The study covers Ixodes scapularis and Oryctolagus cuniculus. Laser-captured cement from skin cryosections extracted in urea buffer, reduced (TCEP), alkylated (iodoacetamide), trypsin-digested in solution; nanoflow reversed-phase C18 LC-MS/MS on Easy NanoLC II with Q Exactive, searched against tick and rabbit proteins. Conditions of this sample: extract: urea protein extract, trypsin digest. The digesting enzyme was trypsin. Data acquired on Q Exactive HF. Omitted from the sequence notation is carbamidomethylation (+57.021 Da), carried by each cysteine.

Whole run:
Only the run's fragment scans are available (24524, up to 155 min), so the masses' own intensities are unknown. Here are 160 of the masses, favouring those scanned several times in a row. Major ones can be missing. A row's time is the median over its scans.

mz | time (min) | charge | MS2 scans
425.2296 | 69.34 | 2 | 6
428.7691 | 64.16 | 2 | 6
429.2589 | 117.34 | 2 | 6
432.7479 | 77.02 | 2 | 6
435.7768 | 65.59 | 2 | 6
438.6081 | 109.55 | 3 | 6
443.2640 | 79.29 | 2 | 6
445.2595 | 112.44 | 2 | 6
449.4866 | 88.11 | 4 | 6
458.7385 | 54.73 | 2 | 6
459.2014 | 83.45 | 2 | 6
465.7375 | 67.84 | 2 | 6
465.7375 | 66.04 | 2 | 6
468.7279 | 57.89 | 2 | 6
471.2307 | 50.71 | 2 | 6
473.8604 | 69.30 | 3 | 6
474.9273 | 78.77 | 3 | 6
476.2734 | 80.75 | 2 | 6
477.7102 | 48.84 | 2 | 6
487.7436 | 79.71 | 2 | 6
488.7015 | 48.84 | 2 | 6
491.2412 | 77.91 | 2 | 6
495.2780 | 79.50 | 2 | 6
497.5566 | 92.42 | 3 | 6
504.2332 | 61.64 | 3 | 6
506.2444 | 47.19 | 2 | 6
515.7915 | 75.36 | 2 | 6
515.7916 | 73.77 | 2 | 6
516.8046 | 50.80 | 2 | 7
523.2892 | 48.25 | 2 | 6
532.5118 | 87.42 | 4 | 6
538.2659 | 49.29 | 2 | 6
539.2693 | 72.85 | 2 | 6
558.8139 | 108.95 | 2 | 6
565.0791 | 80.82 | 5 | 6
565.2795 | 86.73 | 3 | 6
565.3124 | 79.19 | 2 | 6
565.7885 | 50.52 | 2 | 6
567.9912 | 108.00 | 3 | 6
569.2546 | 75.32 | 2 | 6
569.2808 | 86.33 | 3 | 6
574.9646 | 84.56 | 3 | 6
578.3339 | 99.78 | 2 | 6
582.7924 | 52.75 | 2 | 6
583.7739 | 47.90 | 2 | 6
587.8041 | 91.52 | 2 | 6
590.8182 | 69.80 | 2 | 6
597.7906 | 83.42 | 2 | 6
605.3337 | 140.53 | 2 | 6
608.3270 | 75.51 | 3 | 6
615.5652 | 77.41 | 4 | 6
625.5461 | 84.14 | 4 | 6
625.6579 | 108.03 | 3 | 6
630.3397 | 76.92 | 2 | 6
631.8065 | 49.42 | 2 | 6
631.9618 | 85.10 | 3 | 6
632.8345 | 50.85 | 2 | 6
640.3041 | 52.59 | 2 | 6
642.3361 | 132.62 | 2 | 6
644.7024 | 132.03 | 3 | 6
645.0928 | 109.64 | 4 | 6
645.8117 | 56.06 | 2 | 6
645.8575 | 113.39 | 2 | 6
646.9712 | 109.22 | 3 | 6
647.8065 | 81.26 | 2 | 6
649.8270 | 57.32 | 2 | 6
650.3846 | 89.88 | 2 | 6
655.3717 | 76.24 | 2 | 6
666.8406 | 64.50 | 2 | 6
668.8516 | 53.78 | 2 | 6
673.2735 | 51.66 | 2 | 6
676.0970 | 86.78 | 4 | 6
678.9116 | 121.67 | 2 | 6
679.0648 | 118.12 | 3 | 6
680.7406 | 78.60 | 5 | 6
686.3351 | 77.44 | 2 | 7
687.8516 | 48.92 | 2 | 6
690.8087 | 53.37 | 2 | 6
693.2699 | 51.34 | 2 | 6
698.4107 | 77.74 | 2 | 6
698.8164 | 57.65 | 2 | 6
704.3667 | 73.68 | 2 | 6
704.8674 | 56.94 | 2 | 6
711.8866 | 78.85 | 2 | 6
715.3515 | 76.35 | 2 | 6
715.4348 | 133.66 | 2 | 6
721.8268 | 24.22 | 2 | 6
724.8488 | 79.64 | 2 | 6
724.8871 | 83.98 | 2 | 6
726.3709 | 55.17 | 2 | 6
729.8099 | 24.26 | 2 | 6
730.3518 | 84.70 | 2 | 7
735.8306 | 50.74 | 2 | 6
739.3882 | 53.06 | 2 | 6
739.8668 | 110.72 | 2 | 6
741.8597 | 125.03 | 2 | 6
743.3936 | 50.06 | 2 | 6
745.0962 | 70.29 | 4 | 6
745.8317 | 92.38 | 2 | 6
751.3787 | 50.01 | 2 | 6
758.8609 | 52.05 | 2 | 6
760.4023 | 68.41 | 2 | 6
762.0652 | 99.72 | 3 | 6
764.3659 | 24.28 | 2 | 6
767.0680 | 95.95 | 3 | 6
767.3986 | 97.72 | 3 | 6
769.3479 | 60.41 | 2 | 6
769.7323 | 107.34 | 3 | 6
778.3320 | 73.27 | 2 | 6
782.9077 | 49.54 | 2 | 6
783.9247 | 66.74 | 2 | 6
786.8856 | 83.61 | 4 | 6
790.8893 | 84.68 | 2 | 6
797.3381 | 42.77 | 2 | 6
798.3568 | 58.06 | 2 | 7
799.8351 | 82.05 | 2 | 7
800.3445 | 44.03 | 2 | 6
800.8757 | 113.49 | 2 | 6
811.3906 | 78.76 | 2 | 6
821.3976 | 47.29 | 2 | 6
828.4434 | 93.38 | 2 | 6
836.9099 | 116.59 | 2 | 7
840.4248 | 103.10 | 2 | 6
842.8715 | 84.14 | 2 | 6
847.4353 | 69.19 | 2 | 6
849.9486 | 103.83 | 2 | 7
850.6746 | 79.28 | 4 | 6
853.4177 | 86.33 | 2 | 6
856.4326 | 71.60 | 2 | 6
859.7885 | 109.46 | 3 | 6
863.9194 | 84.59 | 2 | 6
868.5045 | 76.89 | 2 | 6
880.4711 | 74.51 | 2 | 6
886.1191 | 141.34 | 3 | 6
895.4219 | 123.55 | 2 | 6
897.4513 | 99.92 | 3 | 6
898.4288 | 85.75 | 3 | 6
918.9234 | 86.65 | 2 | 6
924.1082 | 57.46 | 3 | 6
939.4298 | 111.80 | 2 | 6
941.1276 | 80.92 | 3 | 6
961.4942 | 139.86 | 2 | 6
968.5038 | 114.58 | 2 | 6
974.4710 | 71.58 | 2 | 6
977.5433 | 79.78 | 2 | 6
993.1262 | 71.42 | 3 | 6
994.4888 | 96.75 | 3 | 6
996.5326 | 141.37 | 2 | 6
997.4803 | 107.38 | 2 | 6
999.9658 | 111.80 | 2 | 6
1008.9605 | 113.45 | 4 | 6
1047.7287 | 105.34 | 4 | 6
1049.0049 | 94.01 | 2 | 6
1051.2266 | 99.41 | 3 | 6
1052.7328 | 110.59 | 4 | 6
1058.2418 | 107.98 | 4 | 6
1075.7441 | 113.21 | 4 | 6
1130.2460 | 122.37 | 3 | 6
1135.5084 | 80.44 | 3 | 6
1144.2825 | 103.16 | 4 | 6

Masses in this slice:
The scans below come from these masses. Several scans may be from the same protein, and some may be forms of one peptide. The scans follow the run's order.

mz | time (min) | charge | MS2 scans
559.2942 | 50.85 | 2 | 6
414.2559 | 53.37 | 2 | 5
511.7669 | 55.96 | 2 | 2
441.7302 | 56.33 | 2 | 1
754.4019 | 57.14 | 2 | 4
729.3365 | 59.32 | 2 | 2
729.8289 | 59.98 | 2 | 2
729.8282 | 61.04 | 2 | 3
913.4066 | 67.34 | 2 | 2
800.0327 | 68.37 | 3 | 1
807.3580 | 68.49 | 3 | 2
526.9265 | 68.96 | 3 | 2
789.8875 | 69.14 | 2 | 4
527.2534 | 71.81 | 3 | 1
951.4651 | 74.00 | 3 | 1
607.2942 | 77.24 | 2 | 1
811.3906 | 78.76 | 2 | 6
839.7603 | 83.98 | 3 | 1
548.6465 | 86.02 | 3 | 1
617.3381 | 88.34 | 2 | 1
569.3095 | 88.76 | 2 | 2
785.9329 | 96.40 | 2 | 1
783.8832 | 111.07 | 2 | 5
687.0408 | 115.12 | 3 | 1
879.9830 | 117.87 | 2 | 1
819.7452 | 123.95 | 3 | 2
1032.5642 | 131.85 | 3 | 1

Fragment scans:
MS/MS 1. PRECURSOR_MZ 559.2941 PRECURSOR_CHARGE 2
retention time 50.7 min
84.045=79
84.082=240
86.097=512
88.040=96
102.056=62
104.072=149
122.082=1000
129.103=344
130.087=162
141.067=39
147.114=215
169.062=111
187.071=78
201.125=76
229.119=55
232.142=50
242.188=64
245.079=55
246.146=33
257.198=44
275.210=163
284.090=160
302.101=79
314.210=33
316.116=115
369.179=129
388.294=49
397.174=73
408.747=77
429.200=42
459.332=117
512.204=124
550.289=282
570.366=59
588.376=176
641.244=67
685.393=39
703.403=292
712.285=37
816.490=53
Peptide: EGDLDEALKK
Estimated confidence: almost certain
Protein: Antimicrobial peptide microplusin (ISCW002113, B7PCF6)
Annotation: y1 147.114 | y2 275.210 | y3 388.294 | y4 459.332 | y5 588.376 | y6 703.403 | y7 816.490 | y7++ 408.747 | b2 187.071 | b3 302.101 | y1-H2O 129.103 | y1-NH3 130.087 | y2-H2O 257.198 | y5-H2O 570.366 | y6-H2O 685.393 | b2-H2O 169.062 | b3-H2O 284.090 | b4-H2O 397.174 | b5-H2O 512.204 | b6-H2O 641.244 | b7-H2O 712.285 | a1 102.056 | precursor-H2O++ 550.289 | internal-DL-CO 201.125 | internal-DL 229.119 | internal-LK 242.188 | internal-DE 245.079 | internal-DEA 316.116 | internal-LDEA 429.200 | Imm-E-H2O 84.045 | Imm-K-NH3 84.082 | Imm-L/I 86.097 | Imm-D 88.040

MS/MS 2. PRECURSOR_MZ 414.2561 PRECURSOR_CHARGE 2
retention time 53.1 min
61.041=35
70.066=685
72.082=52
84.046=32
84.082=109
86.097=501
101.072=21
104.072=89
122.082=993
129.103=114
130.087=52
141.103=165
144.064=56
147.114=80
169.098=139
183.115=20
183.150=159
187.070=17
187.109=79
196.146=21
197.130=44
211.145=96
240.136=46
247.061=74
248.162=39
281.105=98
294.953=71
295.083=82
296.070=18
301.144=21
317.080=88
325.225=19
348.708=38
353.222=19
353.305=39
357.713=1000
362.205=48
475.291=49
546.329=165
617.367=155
Peptide: LPAALNTK
Estimated confidence: almost certain
Protein: a variant or close relative of Antimicrobial peptide microplusin (ISCW002113, B7PCF6)
Annotation: y1 147.114 | y2 248.162 | y3 362.205 | y4 475.291 | y5 546.329 | y6 617.367 | y7++ 357.713 | b2 211.145 | b4 353.222 | y1-H2O 129.103 | y1-NH3 130.087 | y7-H2O++ 348.708 | a2 183.150 | a4 325.225 | internal-PA-CO 141.103 | internal-PA 169.098 | internal-PAA 240.136 | Imm-P 70.066 | Imm-K-NH3 84.082 | Imm-L/I 86.097

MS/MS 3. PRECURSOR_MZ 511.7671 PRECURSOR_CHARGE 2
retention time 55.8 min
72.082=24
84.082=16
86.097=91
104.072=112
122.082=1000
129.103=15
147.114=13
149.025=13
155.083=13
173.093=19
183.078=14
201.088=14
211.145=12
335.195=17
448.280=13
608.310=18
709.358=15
Peptide: EALTCITSK
Estimated confidence: almost certain
Protein: Antimicrobial peptide microplusin (ISCW002113, B7PCF6)
Annotation: y1 147.114 | y3 335.195 | y4 448.280 | y5 608.310 | y6 709.358 | b2 201.088 | y1-H2O 129.103 | b2-H2O 183.078 | a2 173.093 | Imm-K-NH3 84.082 | Imm-L/I 86.097

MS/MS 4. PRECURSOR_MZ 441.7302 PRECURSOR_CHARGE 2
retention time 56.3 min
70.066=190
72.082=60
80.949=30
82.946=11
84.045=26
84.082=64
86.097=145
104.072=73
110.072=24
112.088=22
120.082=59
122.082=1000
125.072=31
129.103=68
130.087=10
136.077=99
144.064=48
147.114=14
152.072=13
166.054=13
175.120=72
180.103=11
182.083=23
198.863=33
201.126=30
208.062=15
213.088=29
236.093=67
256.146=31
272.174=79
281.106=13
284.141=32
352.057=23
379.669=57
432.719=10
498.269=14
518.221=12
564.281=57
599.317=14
Peptide: unknown

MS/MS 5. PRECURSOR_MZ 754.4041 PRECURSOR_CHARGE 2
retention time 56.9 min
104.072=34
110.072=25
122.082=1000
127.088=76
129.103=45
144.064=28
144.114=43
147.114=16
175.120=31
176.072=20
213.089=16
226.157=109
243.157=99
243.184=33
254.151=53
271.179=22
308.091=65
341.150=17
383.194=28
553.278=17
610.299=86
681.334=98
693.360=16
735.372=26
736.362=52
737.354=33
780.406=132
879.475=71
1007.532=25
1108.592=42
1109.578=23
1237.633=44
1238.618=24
Peptide: none found

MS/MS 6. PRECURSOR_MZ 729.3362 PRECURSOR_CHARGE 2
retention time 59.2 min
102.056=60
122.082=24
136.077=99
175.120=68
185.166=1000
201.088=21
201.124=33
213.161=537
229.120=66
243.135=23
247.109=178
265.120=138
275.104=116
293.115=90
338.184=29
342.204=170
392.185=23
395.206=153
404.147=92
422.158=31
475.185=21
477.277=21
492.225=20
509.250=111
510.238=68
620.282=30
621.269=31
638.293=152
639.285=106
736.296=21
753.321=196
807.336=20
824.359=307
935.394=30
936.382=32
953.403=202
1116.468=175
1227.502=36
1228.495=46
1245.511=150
Peptide: LVEYEADENGYR
Estimated confidence: almost certain
Protein: Cuticular protein, putative (8052931, B7PKF3)
Annotation: y1 175.120 | y2 338.184 | y3 395.206 | y4 509.250 | y5 638.293 | y6 753.321 | y7 824.359 | y8 953.403 | y9 1116.468 | y10 1245.511 | b2 213.161 | b3 342.204 | y4-NH3 492.225 | y5-H2O 620.282 | y5-NH3 621.269 | y6-NH3 736.296 | y7-NH3 807.336 | y8-H2O 935.394 | y8-NH3 936.382 | y10-H2O 1227.502 | a2 185.166 | internal-EA 201.088 | internal-VE-CO 201.124 | internal-VE 229.120 | internal-EY-CO 265.120 | internal-EY-H2O 275.104 | internal-EY 293.115 | internal-VEY 392.185 | internal-EYE-H2O 404.147 | internal-EYE 422.158 | Imm-E 102.056 | Imm-Y 136.077 | y10-H2O isotope 1228.495

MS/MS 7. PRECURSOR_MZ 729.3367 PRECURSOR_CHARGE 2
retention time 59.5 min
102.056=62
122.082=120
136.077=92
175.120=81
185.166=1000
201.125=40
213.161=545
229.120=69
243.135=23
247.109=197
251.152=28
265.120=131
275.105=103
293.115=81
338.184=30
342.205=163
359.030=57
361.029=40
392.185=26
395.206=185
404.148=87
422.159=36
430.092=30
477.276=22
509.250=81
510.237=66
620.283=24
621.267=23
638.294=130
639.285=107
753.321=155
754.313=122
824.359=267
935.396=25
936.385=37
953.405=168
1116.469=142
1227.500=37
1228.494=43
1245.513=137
Same precursor as scan 6 and at about the same time. Recurring here: that scan's y3, y4, y5, y6, y7, y8, y9 and y10.
Peptide: LVEYEADENGYR
Estimated confidence: almost certain
Protein: Cuticular protein, putative (8052931, B7PKF3)
Annotation: y1 175.120 | y2 338.184 | y3 395.206 | y4 509.250 | y5 638.294 | y6 753.321 | y7 824.359 | y8 953.405 | y9 1116.469 | y10 1245.513 | b2 213.161 | b3 342.205 | y5-H2O 620.283 | y5-NH3 621.267 | y8-H2O 935.396 | y8-NH3 936.385 | y10-H2O 1227.500 | y10-NH3 1228.494 | a2 185.166 | internal-VE-CO 201.125 | internal-VE 229.120 | internal-EY-CO 265.120 | internal-EY-H2O 275.105 | internal-EY 293.115 | internal-VEY 392.185 | internal-EYE-H2O 404.148 | internal-EYE 422.159 | Imm-E 102.056 | Imm-Y 136.077

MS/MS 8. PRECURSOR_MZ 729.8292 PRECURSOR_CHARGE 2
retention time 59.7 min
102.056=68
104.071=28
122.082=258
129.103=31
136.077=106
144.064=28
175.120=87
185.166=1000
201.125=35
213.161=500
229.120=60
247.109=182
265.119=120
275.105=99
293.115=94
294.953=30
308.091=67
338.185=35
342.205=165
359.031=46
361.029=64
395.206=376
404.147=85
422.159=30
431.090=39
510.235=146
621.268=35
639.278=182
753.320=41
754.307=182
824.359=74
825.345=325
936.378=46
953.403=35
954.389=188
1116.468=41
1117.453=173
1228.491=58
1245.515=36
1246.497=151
Against scan 7, this peptide measures about 0.99 Da heavier. Recurring here: that scan's b2, b3, y1, y2 and y3. Moved by the same mass: scan 7's y4 to 510.235, y5 to 639.278, y6 to 754.307, y7 to 825.345, y8 to 954.389.
Peptide: LVEYEADEN(deam)GYR
Estimated confidence: almost certain
Protein: Cuticular protein, putative (8052931, B7PKF3)
Annotation: y1 175.120 | y2 338.185 | y3 395.206 | y4 510.235 | y5 639.278 | y6 754.307 | y7 825.345 | y8 954.389 | y9 1117.453 | y10 1246.497 | b2 213.161 | b3 342.205 | y5-H2O 621.268 | y8-H2O 936.378 | y10-H2O 1228.491 | a2 185.166 | internal-VE-CO 201.125 | internal-VE 229.120 | internal-EY-CO 265.119 | internal-EY-H2O 275.105 | internal-EY 293.115 | internal-EYE-H2O 404.147 | internal-EYE 422.159 | Imm-E 102.056 | Imm-Y 136.077

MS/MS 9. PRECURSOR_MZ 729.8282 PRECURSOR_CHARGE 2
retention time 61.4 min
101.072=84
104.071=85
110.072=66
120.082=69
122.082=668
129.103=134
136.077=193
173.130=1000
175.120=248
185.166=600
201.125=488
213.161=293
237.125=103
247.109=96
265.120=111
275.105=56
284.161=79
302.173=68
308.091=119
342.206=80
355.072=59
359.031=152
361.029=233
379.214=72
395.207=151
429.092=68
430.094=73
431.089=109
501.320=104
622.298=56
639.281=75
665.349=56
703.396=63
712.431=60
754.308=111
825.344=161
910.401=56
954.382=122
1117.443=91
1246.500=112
Same precursor as scan 8, but 2 min later. Shared peaks include that scan's y1, y3, y5, y6, y7, y8, y9 and y10.
Peptide: LVEYEADEN(deam)GYR
Estimated confidence: almost certain
Protein: Cuticular protein, putative (8052931, B7PKF3)
Annotation: y1 175.120 | y3 395.207 | y5 639.281 | y6 754.308 | y7 825.344 | y8 954.382 | y9 1117.443 | y10 1246.500 | b2 213.161 | b3 342.206 | a2 185.166 | Imm-Y 136.077

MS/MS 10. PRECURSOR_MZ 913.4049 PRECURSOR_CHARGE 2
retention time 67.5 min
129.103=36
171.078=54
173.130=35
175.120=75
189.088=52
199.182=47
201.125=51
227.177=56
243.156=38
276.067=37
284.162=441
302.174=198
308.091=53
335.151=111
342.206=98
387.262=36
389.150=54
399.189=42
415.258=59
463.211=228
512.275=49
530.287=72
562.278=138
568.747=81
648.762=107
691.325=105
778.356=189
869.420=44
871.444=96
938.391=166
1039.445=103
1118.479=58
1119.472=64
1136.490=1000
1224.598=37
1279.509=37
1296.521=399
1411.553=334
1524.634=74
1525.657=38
Peptide: unknown

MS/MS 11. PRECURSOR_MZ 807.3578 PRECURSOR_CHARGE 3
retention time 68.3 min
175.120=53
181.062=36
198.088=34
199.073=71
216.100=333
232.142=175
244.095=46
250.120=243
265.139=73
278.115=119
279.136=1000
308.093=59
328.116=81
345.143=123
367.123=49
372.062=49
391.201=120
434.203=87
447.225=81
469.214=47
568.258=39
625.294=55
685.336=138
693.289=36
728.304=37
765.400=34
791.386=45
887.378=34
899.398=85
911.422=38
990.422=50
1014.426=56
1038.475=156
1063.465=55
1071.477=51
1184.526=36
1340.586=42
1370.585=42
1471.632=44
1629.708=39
Peptide: TNEPGTATGESADAKFESSAPAPY plus a sodium ion in place of a proton (+21.982 Da), site not determined
Estimated confidence: about even
Protein: Cuticular protein, putative (8052931, B7PKF3), if the peptide is right
Annotation: y2 279.136 | y4 447.225 | y9 990.422 | y21++ 1038.475 | b2 216.100 | b3 345.143 | b22++ 1071.477 | b2-H2O 198.088 | b2-NH3 199.073 | b3-NH3 328.116 | b18-H2O++ 899.398 | internal-NE 244.095

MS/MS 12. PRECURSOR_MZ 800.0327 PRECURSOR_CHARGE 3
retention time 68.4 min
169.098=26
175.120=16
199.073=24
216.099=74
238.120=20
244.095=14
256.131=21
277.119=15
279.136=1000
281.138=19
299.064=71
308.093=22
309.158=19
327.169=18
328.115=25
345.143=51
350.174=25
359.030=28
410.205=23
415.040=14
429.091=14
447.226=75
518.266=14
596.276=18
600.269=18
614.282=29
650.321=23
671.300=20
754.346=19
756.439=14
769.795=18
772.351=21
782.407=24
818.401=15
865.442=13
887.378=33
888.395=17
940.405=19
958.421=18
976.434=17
Peptide: TNEPGTATGESADAKFESSAPAPY
Estimated confidence: highly likely
Protein: Cuticular protein, putative (8052931, B7PKF3)
Annotation: y2 279.136 | y3 350.174 | y4 447.226 | y5 518.266 | b2 216.099 | b3 345.143 | b6 600.269 | b7 671.300 | b8 772.351 | b10 958.421 | b20++ 976.434 | b2-NH3 199.073 | b3-NH3 328.115 | b8-H2O 754.346 | b10-H2O 940.405 | b18-H2O++ 888.395 | internal-AP 169.098 | internal-PGT-H2O 238.120 | internal-NE 244.095 | internal-PGT 256.131 | internal-FE 277.119 | internal-PGTA 327.169

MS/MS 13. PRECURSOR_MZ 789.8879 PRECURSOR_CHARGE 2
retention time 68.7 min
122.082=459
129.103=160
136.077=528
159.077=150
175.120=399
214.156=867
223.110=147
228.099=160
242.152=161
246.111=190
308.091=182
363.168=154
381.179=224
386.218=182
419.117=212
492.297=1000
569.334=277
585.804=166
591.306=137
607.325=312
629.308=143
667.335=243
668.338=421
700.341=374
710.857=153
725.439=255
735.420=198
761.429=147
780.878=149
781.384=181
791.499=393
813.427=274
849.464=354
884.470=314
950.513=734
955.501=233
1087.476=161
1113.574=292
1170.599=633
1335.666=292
Peptide: TGSYGYTNKDGLFR
Estimated confidence: almost certain
Protein: Cuticular protein, putative (8052931, B7PKF3)
Annotation: y1 175.120 | y4 492.297 | y5 607.325 | y6 735.420 | y7 849.464 | y8 950.513 | y9 1113.574 | y10 1170.599 | y10++ 585.804 | y11++ 667.335 | y12++ 710.857 | b2 159.077 | b3 246.111 | b10 1087.476 | b3-H2O 228.099 | precursor-H2O++ 780.878 | Imm-Y 136.077 | precursor-H2O++ isotope 781.384

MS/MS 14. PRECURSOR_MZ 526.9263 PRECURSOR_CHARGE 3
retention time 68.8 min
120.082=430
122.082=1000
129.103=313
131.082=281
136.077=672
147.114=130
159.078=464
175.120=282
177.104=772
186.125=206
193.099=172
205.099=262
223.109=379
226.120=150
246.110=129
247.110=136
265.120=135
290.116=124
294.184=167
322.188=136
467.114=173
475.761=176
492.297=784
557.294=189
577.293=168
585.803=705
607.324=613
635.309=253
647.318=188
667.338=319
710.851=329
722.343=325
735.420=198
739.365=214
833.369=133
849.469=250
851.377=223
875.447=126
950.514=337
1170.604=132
The same neutral mass as scan 13, in a different charge state and at about the same time. The peaks in common include scan 13's y5, y6, y7, y8, y10, y10++, y11++ and y12++.
Peptide: TGSYGYTNKDGLFR
Estimated confidence: almost certain
Protein: Cuticular protein, putative (8052931, B7PKF3)
Annotation: y1 175.120 | y2 322.188 | y4 492.297 | y5 607.324 | y6 735.420 | y7 849.469 | y8 950.514 | y8++ 475.761 | y9++ 557.294 | y10 1170.604 | y10++ 585.803 | y11++ 667.338 | y12++ 710.851 | y13++ 739.365 | b2 159.078 | b3 246.110 | y10-NH3++ 577.293 | a2 131.082 | internal-YT-H2O 247.110 | internal-YT 265.120 | Imm-F 120.082 | Imm-Y 136.077

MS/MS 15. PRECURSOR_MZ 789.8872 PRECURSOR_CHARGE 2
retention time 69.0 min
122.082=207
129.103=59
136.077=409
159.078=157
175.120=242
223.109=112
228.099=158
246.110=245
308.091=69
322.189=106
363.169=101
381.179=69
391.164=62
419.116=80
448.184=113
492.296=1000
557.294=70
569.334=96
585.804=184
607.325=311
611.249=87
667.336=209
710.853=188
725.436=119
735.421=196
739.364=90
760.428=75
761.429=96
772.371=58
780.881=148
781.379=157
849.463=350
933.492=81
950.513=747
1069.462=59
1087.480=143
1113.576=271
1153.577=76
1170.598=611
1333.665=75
The same precursor as scan 13 and at about the same time. Shared peaks include that scan's y6, y7, y8, y9, y10, y10++, y11++ and y12++.
Peptide: TGSYGYTNKDGLFR
Estimated confidence: almost certain
Protein: Cuticular protein, putative (8052931, B7PKF3)
Annotation: y1 175.120 | y2 322.189 | y4 492.296 | y5 607.325 | y6 735.421 | y7 849.463 | y8 950.513 | y9 1113.576 | y9++ 557.294 | y10 1170.598 | y10++ 585.804 | y11 1333.665 | y11++ 667.336 | y12++ 710.853 | y13++ 739.364 | b2 159.078 | b3 246.110 | b10 1087.480 | y8-NH3 933.492 | y10-NH3 1153.577 | b3-H2O 228.099 | b4-H2O 391.164 | b5-H2O 448.184 | b6-H2O 611.249 | b10-H2O 1069.462 | precursor-H2O++ 780.881 | precursor-NH3++ 781.379 | Imm-Y 136.077

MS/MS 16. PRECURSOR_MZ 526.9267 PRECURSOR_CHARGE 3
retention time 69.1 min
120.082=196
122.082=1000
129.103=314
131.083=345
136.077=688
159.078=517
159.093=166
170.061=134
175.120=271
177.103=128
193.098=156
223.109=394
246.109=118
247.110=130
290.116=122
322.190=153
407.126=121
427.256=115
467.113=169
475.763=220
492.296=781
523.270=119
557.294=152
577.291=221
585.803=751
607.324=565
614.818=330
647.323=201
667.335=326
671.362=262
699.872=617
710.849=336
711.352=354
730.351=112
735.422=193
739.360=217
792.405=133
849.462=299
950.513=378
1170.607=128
The same precursor as scan 14 and at about the same time. Shared peaks include that scan's y8, y8++, y9++, y10, y10++, y11++, y12++ and y13++.
Peptide: TGSYGYTNKDGLFR
Estimated confidence: almost certain
Protein: Cuticular protein, putative (8052931, B7PKF3)
Annotation: y1 175.120 | y2 322.190 | y4 492.296 | y5 607.324 | y6 735.422 | y7 849.462 | y8 950.513 | y8++ 475.763 | y9++ 557.294 | y10 1170.607 | y10++ 585.803 | y11++ 667.335 | y12++ 710.849 | y13++ 739.360 | b2 159.078 | b3 246.109 | y10-NH3++ 577.291 | y13-H2O++ 730.351 | a2 131.083 | Imm-F 120.082 | Imm-Y 136.077 | y12++ isotope 711.352

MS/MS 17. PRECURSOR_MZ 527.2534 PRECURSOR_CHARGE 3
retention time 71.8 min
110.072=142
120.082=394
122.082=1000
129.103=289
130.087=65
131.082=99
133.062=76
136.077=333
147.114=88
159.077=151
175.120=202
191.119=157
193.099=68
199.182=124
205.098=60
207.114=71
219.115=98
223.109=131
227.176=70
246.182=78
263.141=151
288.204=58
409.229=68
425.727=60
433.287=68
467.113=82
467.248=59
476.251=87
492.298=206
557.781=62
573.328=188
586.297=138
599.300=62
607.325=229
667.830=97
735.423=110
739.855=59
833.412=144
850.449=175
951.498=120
Relative to scan 13, this peptide measures about 0.98 Da heavier. Recurring here: that scan's b2, y1, y4, y5 and y6. Moved by the same mass, divided by the ion's charge: that scan's y7 to 850.449, y8 to 951.498, y10++ to 586.297, y11++ to 667.830.
Peptide: TGSYGYTN(deam)KDGLFR
Estimated confidence: almost certain
Protein: Cuticular protein, putative (8052931, B7PKF3)
Annotation: y1 175.120 | y4 492.298 | y5 607.325 | y6 735.423 | y7 850.449 | y7++ 425.727 | y8 951.498 | y8++ 476.251 | y9++ 557.781 | y10++ 586.297 | y11++ 667.830 | y13++ 739.855 | b2 159.077 | y7-NH3 833.412 | y8-H2O++ 467.248 | a2 131.082 | Imm-F 120.082 | Imm-Y 136.077

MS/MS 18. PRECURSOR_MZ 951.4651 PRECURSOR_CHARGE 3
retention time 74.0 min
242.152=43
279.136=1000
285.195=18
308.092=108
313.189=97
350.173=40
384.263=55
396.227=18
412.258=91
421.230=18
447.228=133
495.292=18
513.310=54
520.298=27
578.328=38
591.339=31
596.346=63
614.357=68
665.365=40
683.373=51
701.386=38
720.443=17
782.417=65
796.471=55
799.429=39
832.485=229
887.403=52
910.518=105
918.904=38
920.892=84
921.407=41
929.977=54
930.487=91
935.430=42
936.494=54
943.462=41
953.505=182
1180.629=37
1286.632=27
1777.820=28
Peptide: (carb)-AVIKTNEPGTATGESADAKFESSAPAPY
Estimated confidence: less likely
Next best: AVIK(carb)TNEPGTATGESADAKFESSAPAPY (less likely)
Positional isomers that this scan does not fully resolve.
Protein: Cuticular protein, putative (8052931, B7PKF3), if the peptide is right
Annotation for the leading candidate: y2 279.136 | y3 350.173 | y4 447.228 | b7 799.429 | b9 953.505 | b7-NH3 782.417 | b9-NH3 936.494

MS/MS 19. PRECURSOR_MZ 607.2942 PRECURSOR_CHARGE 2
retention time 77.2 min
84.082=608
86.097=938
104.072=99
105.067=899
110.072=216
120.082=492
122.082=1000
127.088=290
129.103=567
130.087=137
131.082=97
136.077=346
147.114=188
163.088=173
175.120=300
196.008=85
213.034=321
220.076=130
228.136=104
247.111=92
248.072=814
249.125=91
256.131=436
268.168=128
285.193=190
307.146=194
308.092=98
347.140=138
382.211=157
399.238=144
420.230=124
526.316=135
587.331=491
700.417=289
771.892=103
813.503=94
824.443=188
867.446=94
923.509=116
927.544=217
Peptide: SCVFEK(carb)LCK
Estimated confidence: highly likely
Protein: Antimicrobial peptide microplusin (ISCW002113, B7PCF6)
Annotation: y1 147.114 | y2 307.146 | y3 420.230 | y6 867.446 | b2 248.072 | b3 347.140 | y1-H2O 129.103 | y1-NH3 130.087 | a2 220.076 | Imm-K-NH3 84.082 | Imm-L/I 86.097 | Imm-F 120.082

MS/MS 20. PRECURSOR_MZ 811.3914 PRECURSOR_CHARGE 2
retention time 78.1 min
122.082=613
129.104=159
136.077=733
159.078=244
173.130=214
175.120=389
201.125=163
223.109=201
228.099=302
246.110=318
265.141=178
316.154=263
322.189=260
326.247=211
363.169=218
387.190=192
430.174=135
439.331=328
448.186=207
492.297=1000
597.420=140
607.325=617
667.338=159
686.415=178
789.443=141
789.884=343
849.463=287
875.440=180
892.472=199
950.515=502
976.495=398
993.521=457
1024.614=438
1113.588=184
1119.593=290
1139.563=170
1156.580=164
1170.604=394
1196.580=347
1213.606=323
Compared with scan 13, the neutral mass is about 43.01 Da heavier. Shared peaks include that scan's b2, b3, y1, y4 and y5. Moved by the same mass: that scan's y7 to 892.472, y8 to 993.521, y9 to 1156.580, y10 to 1213.606.
Peptide: TGSYGYTNK(carb)DGLFR
Estimated confidence: highly likely
Protein: Cuticular protein, putative (8052931, B7PKF3)
Annotation: y1 175.120 | y2 322.189 | y4 492.297 | y5 607.325 | y7 892.472 | y8 993.521 | y9 1156.580 | y10 1213.606 | b2 159.078 | b3 246.110 | y7-NH3 875.440 | y8-NH3 976.495 | y9-NH3 1139.563 | y10-NH3 1196.580 | b3-H2O 228.099 | b5-H2O 448.186 | Imm-Y 136.077

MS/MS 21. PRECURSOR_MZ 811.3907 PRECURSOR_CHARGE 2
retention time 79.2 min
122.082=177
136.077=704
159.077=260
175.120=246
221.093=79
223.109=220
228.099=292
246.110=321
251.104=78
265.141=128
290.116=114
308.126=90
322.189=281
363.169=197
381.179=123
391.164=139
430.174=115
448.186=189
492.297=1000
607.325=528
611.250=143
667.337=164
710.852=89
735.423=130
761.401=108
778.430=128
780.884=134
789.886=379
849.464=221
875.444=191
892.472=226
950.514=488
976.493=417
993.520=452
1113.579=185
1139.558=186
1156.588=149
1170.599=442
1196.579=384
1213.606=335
The same precursor as scan 20. Recurring here: scan 20's y1, y2, y4, y5, y7, y8, y9 and y10.
Peptide: TGSYGYTNK(carb)DGLFR
Estimated confidence: highly likely
Protein: Cuticular protein, putative (8052931, B7PKF3)
Annotation: y1 175.120 | y2 322.189 | y4 492.297 | y5 607.325 | y6 778.430 | y7 892.472 | y8 993.520 | y9 1156.588 | y10 1213.606 | b2 159.077 | b3 246.110 | y6-NH3 761.401 | y7-NH3 875.444 | y8-NH3 976.493 | y9-NH3 1139.558 | y10-NH3 1196.579 | b3-H2O 228.099 | b4-H2O 391.164 | b5-H2O 448.186 | b6-H2O 611.250 | internal-YG 221.093 | internal-SY-CO 223.109 | internal-SY 251.104 | internal-GSY-H2O 290.116 | internal-GSY 308.126 | Imm-Y 136.077

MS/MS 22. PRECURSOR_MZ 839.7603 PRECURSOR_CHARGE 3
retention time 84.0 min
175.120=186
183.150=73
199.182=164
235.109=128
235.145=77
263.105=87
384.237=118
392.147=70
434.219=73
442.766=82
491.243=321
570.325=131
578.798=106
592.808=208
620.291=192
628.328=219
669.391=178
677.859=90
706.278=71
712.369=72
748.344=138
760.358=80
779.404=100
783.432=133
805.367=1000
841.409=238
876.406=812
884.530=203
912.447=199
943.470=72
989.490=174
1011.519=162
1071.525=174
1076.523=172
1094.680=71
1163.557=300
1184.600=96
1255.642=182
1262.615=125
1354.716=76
Peptide: RQVWVNCQLAVSSLAGQEGCVR
Estimated confidence: more likely than not
Annotation: y1 175.120 | y3 434.219 | y4 491.243 | y5 620.291 | y6 748.344 | y7 805.367 | y8 876.406 | y9 989.490 | y10 1076.523 | y11 1163.557 | y12 1262.615 | b3 384.237 | b4 570.325 | b5 669.391 | b6 783.432 | b7 943.470 | b8 1071.525 | b9 1184.600 | b9++ 592.808 | b10 1255.642 | b10++ 628.328 | b11 1354.716 | b11++ 677.859 | y15-NH3++ 779.404 | b12-H2O++ 712.369

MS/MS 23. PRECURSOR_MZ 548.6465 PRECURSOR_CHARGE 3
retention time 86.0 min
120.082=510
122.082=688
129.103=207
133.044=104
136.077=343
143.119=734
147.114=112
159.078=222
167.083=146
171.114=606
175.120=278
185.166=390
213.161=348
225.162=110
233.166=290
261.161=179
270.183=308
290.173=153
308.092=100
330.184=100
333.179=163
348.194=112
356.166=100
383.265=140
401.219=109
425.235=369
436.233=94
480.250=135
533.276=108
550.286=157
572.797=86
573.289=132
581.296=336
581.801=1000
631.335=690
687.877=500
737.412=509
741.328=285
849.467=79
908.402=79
Peptide: AVVIVPTDEEFLRR
Estimated confidence: almost certain
Protein: Putative scaffold/matrix specific factor hnrnp-u/saf-a (A0A4D5RF84)
Annotation: y1 175.120 | y6 849.467 | y6++ 425.235 | y8++ 533.276 | y9++ 581.801 | y10++ 631.335 | y11++ 687.877 | y12++ 737.412 | b2 171.114 | b3 270.183 | b4 383.265 | y9-H2O++ 572.797 | y9-NH3++ 573.289 | a2 143.119 | internal-VI-CO 185.166 | internal-VI 213.161 | internal-FL-CO 233.166 | internal-FL 261.161 | Imm-F 120.082

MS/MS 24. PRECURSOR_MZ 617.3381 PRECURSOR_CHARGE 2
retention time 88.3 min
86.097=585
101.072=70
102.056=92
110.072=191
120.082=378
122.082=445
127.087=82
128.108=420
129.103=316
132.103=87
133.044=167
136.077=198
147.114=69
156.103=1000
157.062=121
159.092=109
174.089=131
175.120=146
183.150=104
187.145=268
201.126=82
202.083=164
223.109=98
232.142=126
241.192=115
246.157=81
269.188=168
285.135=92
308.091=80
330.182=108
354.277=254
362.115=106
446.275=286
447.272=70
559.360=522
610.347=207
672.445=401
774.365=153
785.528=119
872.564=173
Peptide: NSCSLIITLGR
Estimated confidence: almost certain
Protein: Nucleolin (A0A4D5RSX7)
Annotation: y1 175.120 | y2 232.142 | y4 446.275 | y5 559.360 | y6 672.445 | y7 785.528 | y8 872.564 | b2 202.083 | b3 362.115 | a2 174.089 | Imm-L/I 86.097 | Imm-C(cam) 133.044

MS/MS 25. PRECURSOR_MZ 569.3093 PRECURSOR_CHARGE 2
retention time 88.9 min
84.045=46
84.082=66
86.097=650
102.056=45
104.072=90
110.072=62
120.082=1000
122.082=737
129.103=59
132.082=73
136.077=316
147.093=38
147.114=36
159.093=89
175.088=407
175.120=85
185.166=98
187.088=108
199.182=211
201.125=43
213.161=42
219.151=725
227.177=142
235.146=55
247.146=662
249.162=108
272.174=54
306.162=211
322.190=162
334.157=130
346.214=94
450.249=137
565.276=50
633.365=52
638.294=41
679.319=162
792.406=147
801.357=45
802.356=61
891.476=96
Peptide: VFVLNDGFAR
Estimated confidence: almost certain
Protein: Nucleolin (A0A4D5RSX7)
Annotation: y1 175.120 | y4 450.249 | y5 565.276 | y6 679.319 | y7 792.406 | y8 891.476 | b2 247.146 | b3 346.214 | a2 219.151 | internal-VL-CO 185.166 | internal-VL 213.161 | Imm-L/I 86.097 | Imm-F 120.082

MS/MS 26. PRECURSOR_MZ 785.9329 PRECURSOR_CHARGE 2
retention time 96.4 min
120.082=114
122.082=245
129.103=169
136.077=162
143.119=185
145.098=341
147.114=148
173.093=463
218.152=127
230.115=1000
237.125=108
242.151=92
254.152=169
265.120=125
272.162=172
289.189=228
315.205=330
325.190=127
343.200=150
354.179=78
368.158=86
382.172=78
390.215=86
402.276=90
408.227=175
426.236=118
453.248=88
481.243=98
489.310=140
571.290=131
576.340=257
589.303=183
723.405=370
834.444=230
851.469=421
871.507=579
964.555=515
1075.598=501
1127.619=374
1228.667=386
Peptide: TAGLTYLQFSSIAAK
Estimated confidence: almost certain
Protein: Uncharacterized protein (IscW_ISCW022265, B7QEH2)
Annotation: y1 147.114 | y2 218.152 | y3 289.189 | y4 402.276 | y5 489.310 | y6 576.340 | y7 723.405 | y8 851.469 | y8++ 426.236 | y9 964.555 | y10 1127.619 | y11 1228.667 | b2 173.093 | b3 230.115 | b4 343.200 | y1-H2O 129.103 | y3-NH3 272.162 | y8-NH3 834.444 | b4-H2O 325.190 | b6-H2O 589.303 | a2 145.098 | a4 315.205 | internal-TY-CO 237.125 | internal-LQ 242.151 | internal-TY 265.120 | Imm-F 120.082 | Imm-Y 136.077

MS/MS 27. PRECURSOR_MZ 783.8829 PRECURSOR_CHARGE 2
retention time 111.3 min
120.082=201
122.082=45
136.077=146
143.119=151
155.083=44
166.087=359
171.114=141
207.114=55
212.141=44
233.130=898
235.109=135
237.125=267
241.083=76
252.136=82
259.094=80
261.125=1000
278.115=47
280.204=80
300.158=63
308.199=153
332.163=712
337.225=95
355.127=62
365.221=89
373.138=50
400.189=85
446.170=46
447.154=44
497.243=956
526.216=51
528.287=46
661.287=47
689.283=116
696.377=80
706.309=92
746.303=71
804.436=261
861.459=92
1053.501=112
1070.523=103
Peptide: no confident match

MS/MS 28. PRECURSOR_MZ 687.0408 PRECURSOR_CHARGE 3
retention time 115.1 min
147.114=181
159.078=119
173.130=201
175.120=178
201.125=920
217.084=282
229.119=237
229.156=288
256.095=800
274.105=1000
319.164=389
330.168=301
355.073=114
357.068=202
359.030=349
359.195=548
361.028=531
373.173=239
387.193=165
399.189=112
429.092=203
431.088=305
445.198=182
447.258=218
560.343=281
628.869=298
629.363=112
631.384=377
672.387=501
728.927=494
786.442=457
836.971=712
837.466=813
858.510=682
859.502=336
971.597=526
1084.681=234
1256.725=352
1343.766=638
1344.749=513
Peptide: ASDITDISGDIINLALKGDK
Estimated confidence: almost certain
Protein: Nucleolin (A0A4D5RSX7)
Annotation: y1 147.114 | y3 319.164 | y4 447.258 | y5 560.343 | y6 631.384 | y8 858.510 | y9 971.597 | y10 1084.681 | y12 1256.725 | y12++ 628.869 | y13 1343.766 | y13++ 672.387 | y14++ 728.927 | y15++ 786.442 | y16++ 836.971 | b2 159.078 | b3 274.105 | b4 387.193 | b3-H2O 256.095 | a4 359.195 | internal-IS-CO 173.130 | internal-IS 201.125 | internal-TD 217.084 | internal-DI 229.119 | internal-DIT 330.168 | internal-DISG 373.173 | internal-DITD 445.198 | y16++ isotope 837.466

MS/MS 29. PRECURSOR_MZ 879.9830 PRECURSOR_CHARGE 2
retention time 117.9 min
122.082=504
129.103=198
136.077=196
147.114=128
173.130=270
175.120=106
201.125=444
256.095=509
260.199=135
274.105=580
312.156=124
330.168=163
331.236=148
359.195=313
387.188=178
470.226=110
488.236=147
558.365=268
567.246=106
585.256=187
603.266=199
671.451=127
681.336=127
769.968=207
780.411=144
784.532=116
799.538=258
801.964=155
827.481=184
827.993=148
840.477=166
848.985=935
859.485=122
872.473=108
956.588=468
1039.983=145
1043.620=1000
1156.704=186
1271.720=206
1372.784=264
Relative to scan 28, the neutral mass is about 300.15 Da lighter. The peaks in common include scan 28's b3, b4 and y1. Shifted by that mass: that scan's y5 to 260.199 (y2 here), y6 to 331.236 (y3 here), y8 to 558.365 (y5 here), y9 to 671.451 (y6 here), y10 to 784.532 (y7 here).
Peptide: ASDITDISGDIINLALK
Estimated confidence: almost certain
Protein: Nucleolin (A0A4D5RSX7)
Annotation: y1 147.114 | y2 260.199 | y3 331.236 | y5 558.365 | y6 671.451 | y7 784.532 | y9 956.588 | y10 1043.620 | y11 1156.704 | y12 1271.720 | y13 1372.784 | b3 274.105 | b4 387.188 | b5 488.236 | b6 603.266 | y1-H2O 129.103 | b3-H2O 256.095 | b5-H2O 470.226 | b6-H2O 585.256 | a4 359.195 | internal-IS-CO 173.130 | internal-IS 201.125 | internal-DIT-H2O 312.156 | internal-DIT 330.168

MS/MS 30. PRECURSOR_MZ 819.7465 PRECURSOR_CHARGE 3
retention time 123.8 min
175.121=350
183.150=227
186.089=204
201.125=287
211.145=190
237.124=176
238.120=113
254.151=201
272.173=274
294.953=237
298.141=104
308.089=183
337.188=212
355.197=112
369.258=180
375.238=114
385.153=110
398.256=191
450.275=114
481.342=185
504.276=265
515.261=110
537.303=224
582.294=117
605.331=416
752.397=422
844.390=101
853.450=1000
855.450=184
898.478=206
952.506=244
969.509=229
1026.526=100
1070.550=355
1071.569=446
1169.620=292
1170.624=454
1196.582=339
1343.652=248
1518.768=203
Peptide: ANFSLPEAGNLFDEVTFTELSR
Estimated confidence: highly likely
Protein: Putative scaffold/matrix specific factor hnrnp-u/saf-a (A0A4D5RF84)
Annotation: y1 175.121 | y3 375.238 | y4 504.276 | y5 605.331 | y6 752.397 | y7 853.450 | y8 952.506 | y10 1196.582 | y11 1343.652 | b2 186.089 | b5-H2O 515.261 | internal-PEA 298.141 | internal-PEAGNL 582.294

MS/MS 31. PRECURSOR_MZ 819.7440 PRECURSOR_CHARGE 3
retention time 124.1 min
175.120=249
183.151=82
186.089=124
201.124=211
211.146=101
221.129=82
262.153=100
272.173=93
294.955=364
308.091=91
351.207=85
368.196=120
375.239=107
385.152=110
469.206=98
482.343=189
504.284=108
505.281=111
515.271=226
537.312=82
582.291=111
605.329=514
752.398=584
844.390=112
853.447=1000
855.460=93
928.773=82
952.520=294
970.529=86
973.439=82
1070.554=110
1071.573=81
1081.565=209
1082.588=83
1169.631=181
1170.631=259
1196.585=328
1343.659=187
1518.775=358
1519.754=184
The same precursor as scan 30 and at about the same time. Shared peaks include scan 30's y3, y4, y5, y6, y7, y8, y10 and y11.
Peptide: ANFSLPEAGNLFDEVTFTELSR
Estimated confidence: almost certain
Protein: Putative scaffold/matrix specific factor hnrnp-u/saf-a (A0A4D5RF84)
Annotation: y1 175.120 | y2 262.153 | y3 375.239 | y4 504.284 | y5 605.329 | y6 752.398 | y7 853.447 | y8 952.520 | y9 1081.565 | y10 1196.585 | y11 1343.659 | b2 186.089 | b5-H2O 515.271 | internal-LP-CO 183.151 | internal-SL 201.124 | internal-LP 211.146 | internal-PEAGN 469.206 | internal-PEAGNL 582.291

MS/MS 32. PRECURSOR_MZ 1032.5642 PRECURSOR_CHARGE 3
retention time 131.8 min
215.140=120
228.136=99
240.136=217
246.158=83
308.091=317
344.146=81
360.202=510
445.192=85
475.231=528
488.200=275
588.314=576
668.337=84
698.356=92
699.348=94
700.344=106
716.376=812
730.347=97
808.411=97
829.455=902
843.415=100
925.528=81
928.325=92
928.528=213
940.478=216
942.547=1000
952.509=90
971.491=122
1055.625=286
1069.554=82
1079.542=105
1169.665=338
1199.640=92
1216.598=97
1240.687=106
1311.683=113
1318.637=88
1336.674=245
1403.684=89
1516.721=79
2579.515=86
Peptide: unknown

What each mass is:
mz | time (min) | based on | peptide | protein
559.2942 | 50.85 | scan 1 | EGDLDEALKK | ISCW002113
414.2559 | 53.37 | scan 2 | LPAALNTK | a variant or close relative of ISCW002113
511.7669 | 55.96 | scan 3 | EALTCITSK | ISCW002113
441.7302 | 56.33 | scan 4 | unknown | -
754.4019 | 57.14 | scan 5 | unknown | -
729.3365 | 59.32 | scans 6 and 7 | LVEYEADENGYR | Cuticular protein, putative (B7PKF3)
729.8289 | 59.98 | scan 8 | LVEYEADEN(deam)GYR | Cuticular protein, putative (B7PKF3)
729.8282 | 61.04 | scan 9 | LVEYEADEN(deam)GYR | Cuticular protein, putative (B7PKF3)
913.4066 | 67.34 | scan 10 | unknown | -
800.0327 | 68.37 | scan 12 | TNEPGTATGESADAKFESSAPAPY | Cuticular protein, putative (B7PKF3)
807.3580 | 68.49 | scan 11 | TNEPGTATGESADAKFESSAPAPY and a sodium ion in place of a proton (+21.982 Da), position not fixed by the fragments (only a guess) | Cuticular protein, putative (B7PKF3), if the peptide is right
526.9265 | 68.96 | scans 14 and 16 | TGSYGYTNKDGLFR | Cuticular protein, putative (B7PKF3)
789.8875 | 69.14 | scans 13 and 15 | TGSYGYTNKDGLFR | Cuticular protein, putative (B7PKF3)
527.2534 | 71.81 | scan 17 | TGSYGYTN(deam)KDGLFR | Cuticular protein, putative (B7PKF3)
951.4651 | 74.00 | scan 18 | (carb)-AVIKTNEPGTATGESADAKFESSAPAPY (only a guess) | Cuticular protein, putative (B7PKF3), if the peptide is right
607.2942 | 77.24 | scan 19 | SCVFEK(carb)LCK | ISCW002113
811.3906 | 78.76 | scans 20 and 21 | TGSYGYTNK(carb)DGLFR | Cuticular protein, putative (B7PKF3)
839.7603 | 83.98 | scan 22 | RQVWVNCQLAVSSLAGQEGCVR (uncertain) | -
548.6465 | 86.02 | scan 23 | AVVIVPTDEEFLRR | Putative scaffold/matrix specific factor hnrnp-u/saf-a (A0A4D5RF84)
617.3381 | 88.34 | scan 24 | NSCSLIITLGR | Nucleolin (A0A4D5RSX7)
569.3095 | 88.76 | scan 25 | VFVLNDGFAR | Nucleolin (A0A4D5RSX7)
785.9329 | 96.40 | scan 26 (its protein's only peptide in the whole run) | TAGLTYLQFSSIAAK | Uncharacterized protein (B7QEH2) (rests on one peptide)
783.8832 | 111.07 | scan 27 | unknown | -
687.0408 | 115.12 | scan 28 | ASDITDISGDIINLALKGDK | Nucleolin (A0A4D5RSX7)
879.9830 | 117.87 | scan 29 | ASDITDISGDIINLALK | Nucleolin (A0A4D5RSX7)
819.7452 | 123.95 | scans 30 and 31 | ANFSLPEAGNLFDEVTFTELSR | Putative scaffold/matrix specific factor hnrnp-u/saf-a (A0A4D5RF84)
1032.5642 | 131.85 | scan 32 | unknown | -

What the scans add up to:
- Scans 1, 2, 3 and 19: 4 peptides of Antimicrobial peptide microplusin (ISCW002113, B7PCF6) or of its close relatives.
- Scans 6, 7, 8, 9, 12, 13, 14, 15, 16, 17, 20 and 21: 3 peptides of Cuticular protein, putative (8052931, B7PKF3). These scans cover residues 143-168 and 173-196 of its 196 residues. Scans 11 and 18 may belong here too.
- Scans 23, 30 and 31: 2 peptides of Putative scaffold/matrix specific factor hnrnp-u/saf-a (A0A4D5RF84). These scans cover residues 520-533 and 555-576 of its 742 residues.
- Scans 24, 25, 28 and 29: 4 peptides of Nucleolin (A0A4D5RSX7). These scans cover residues 155-165, 169-188 and 257-266 of its 360 residues.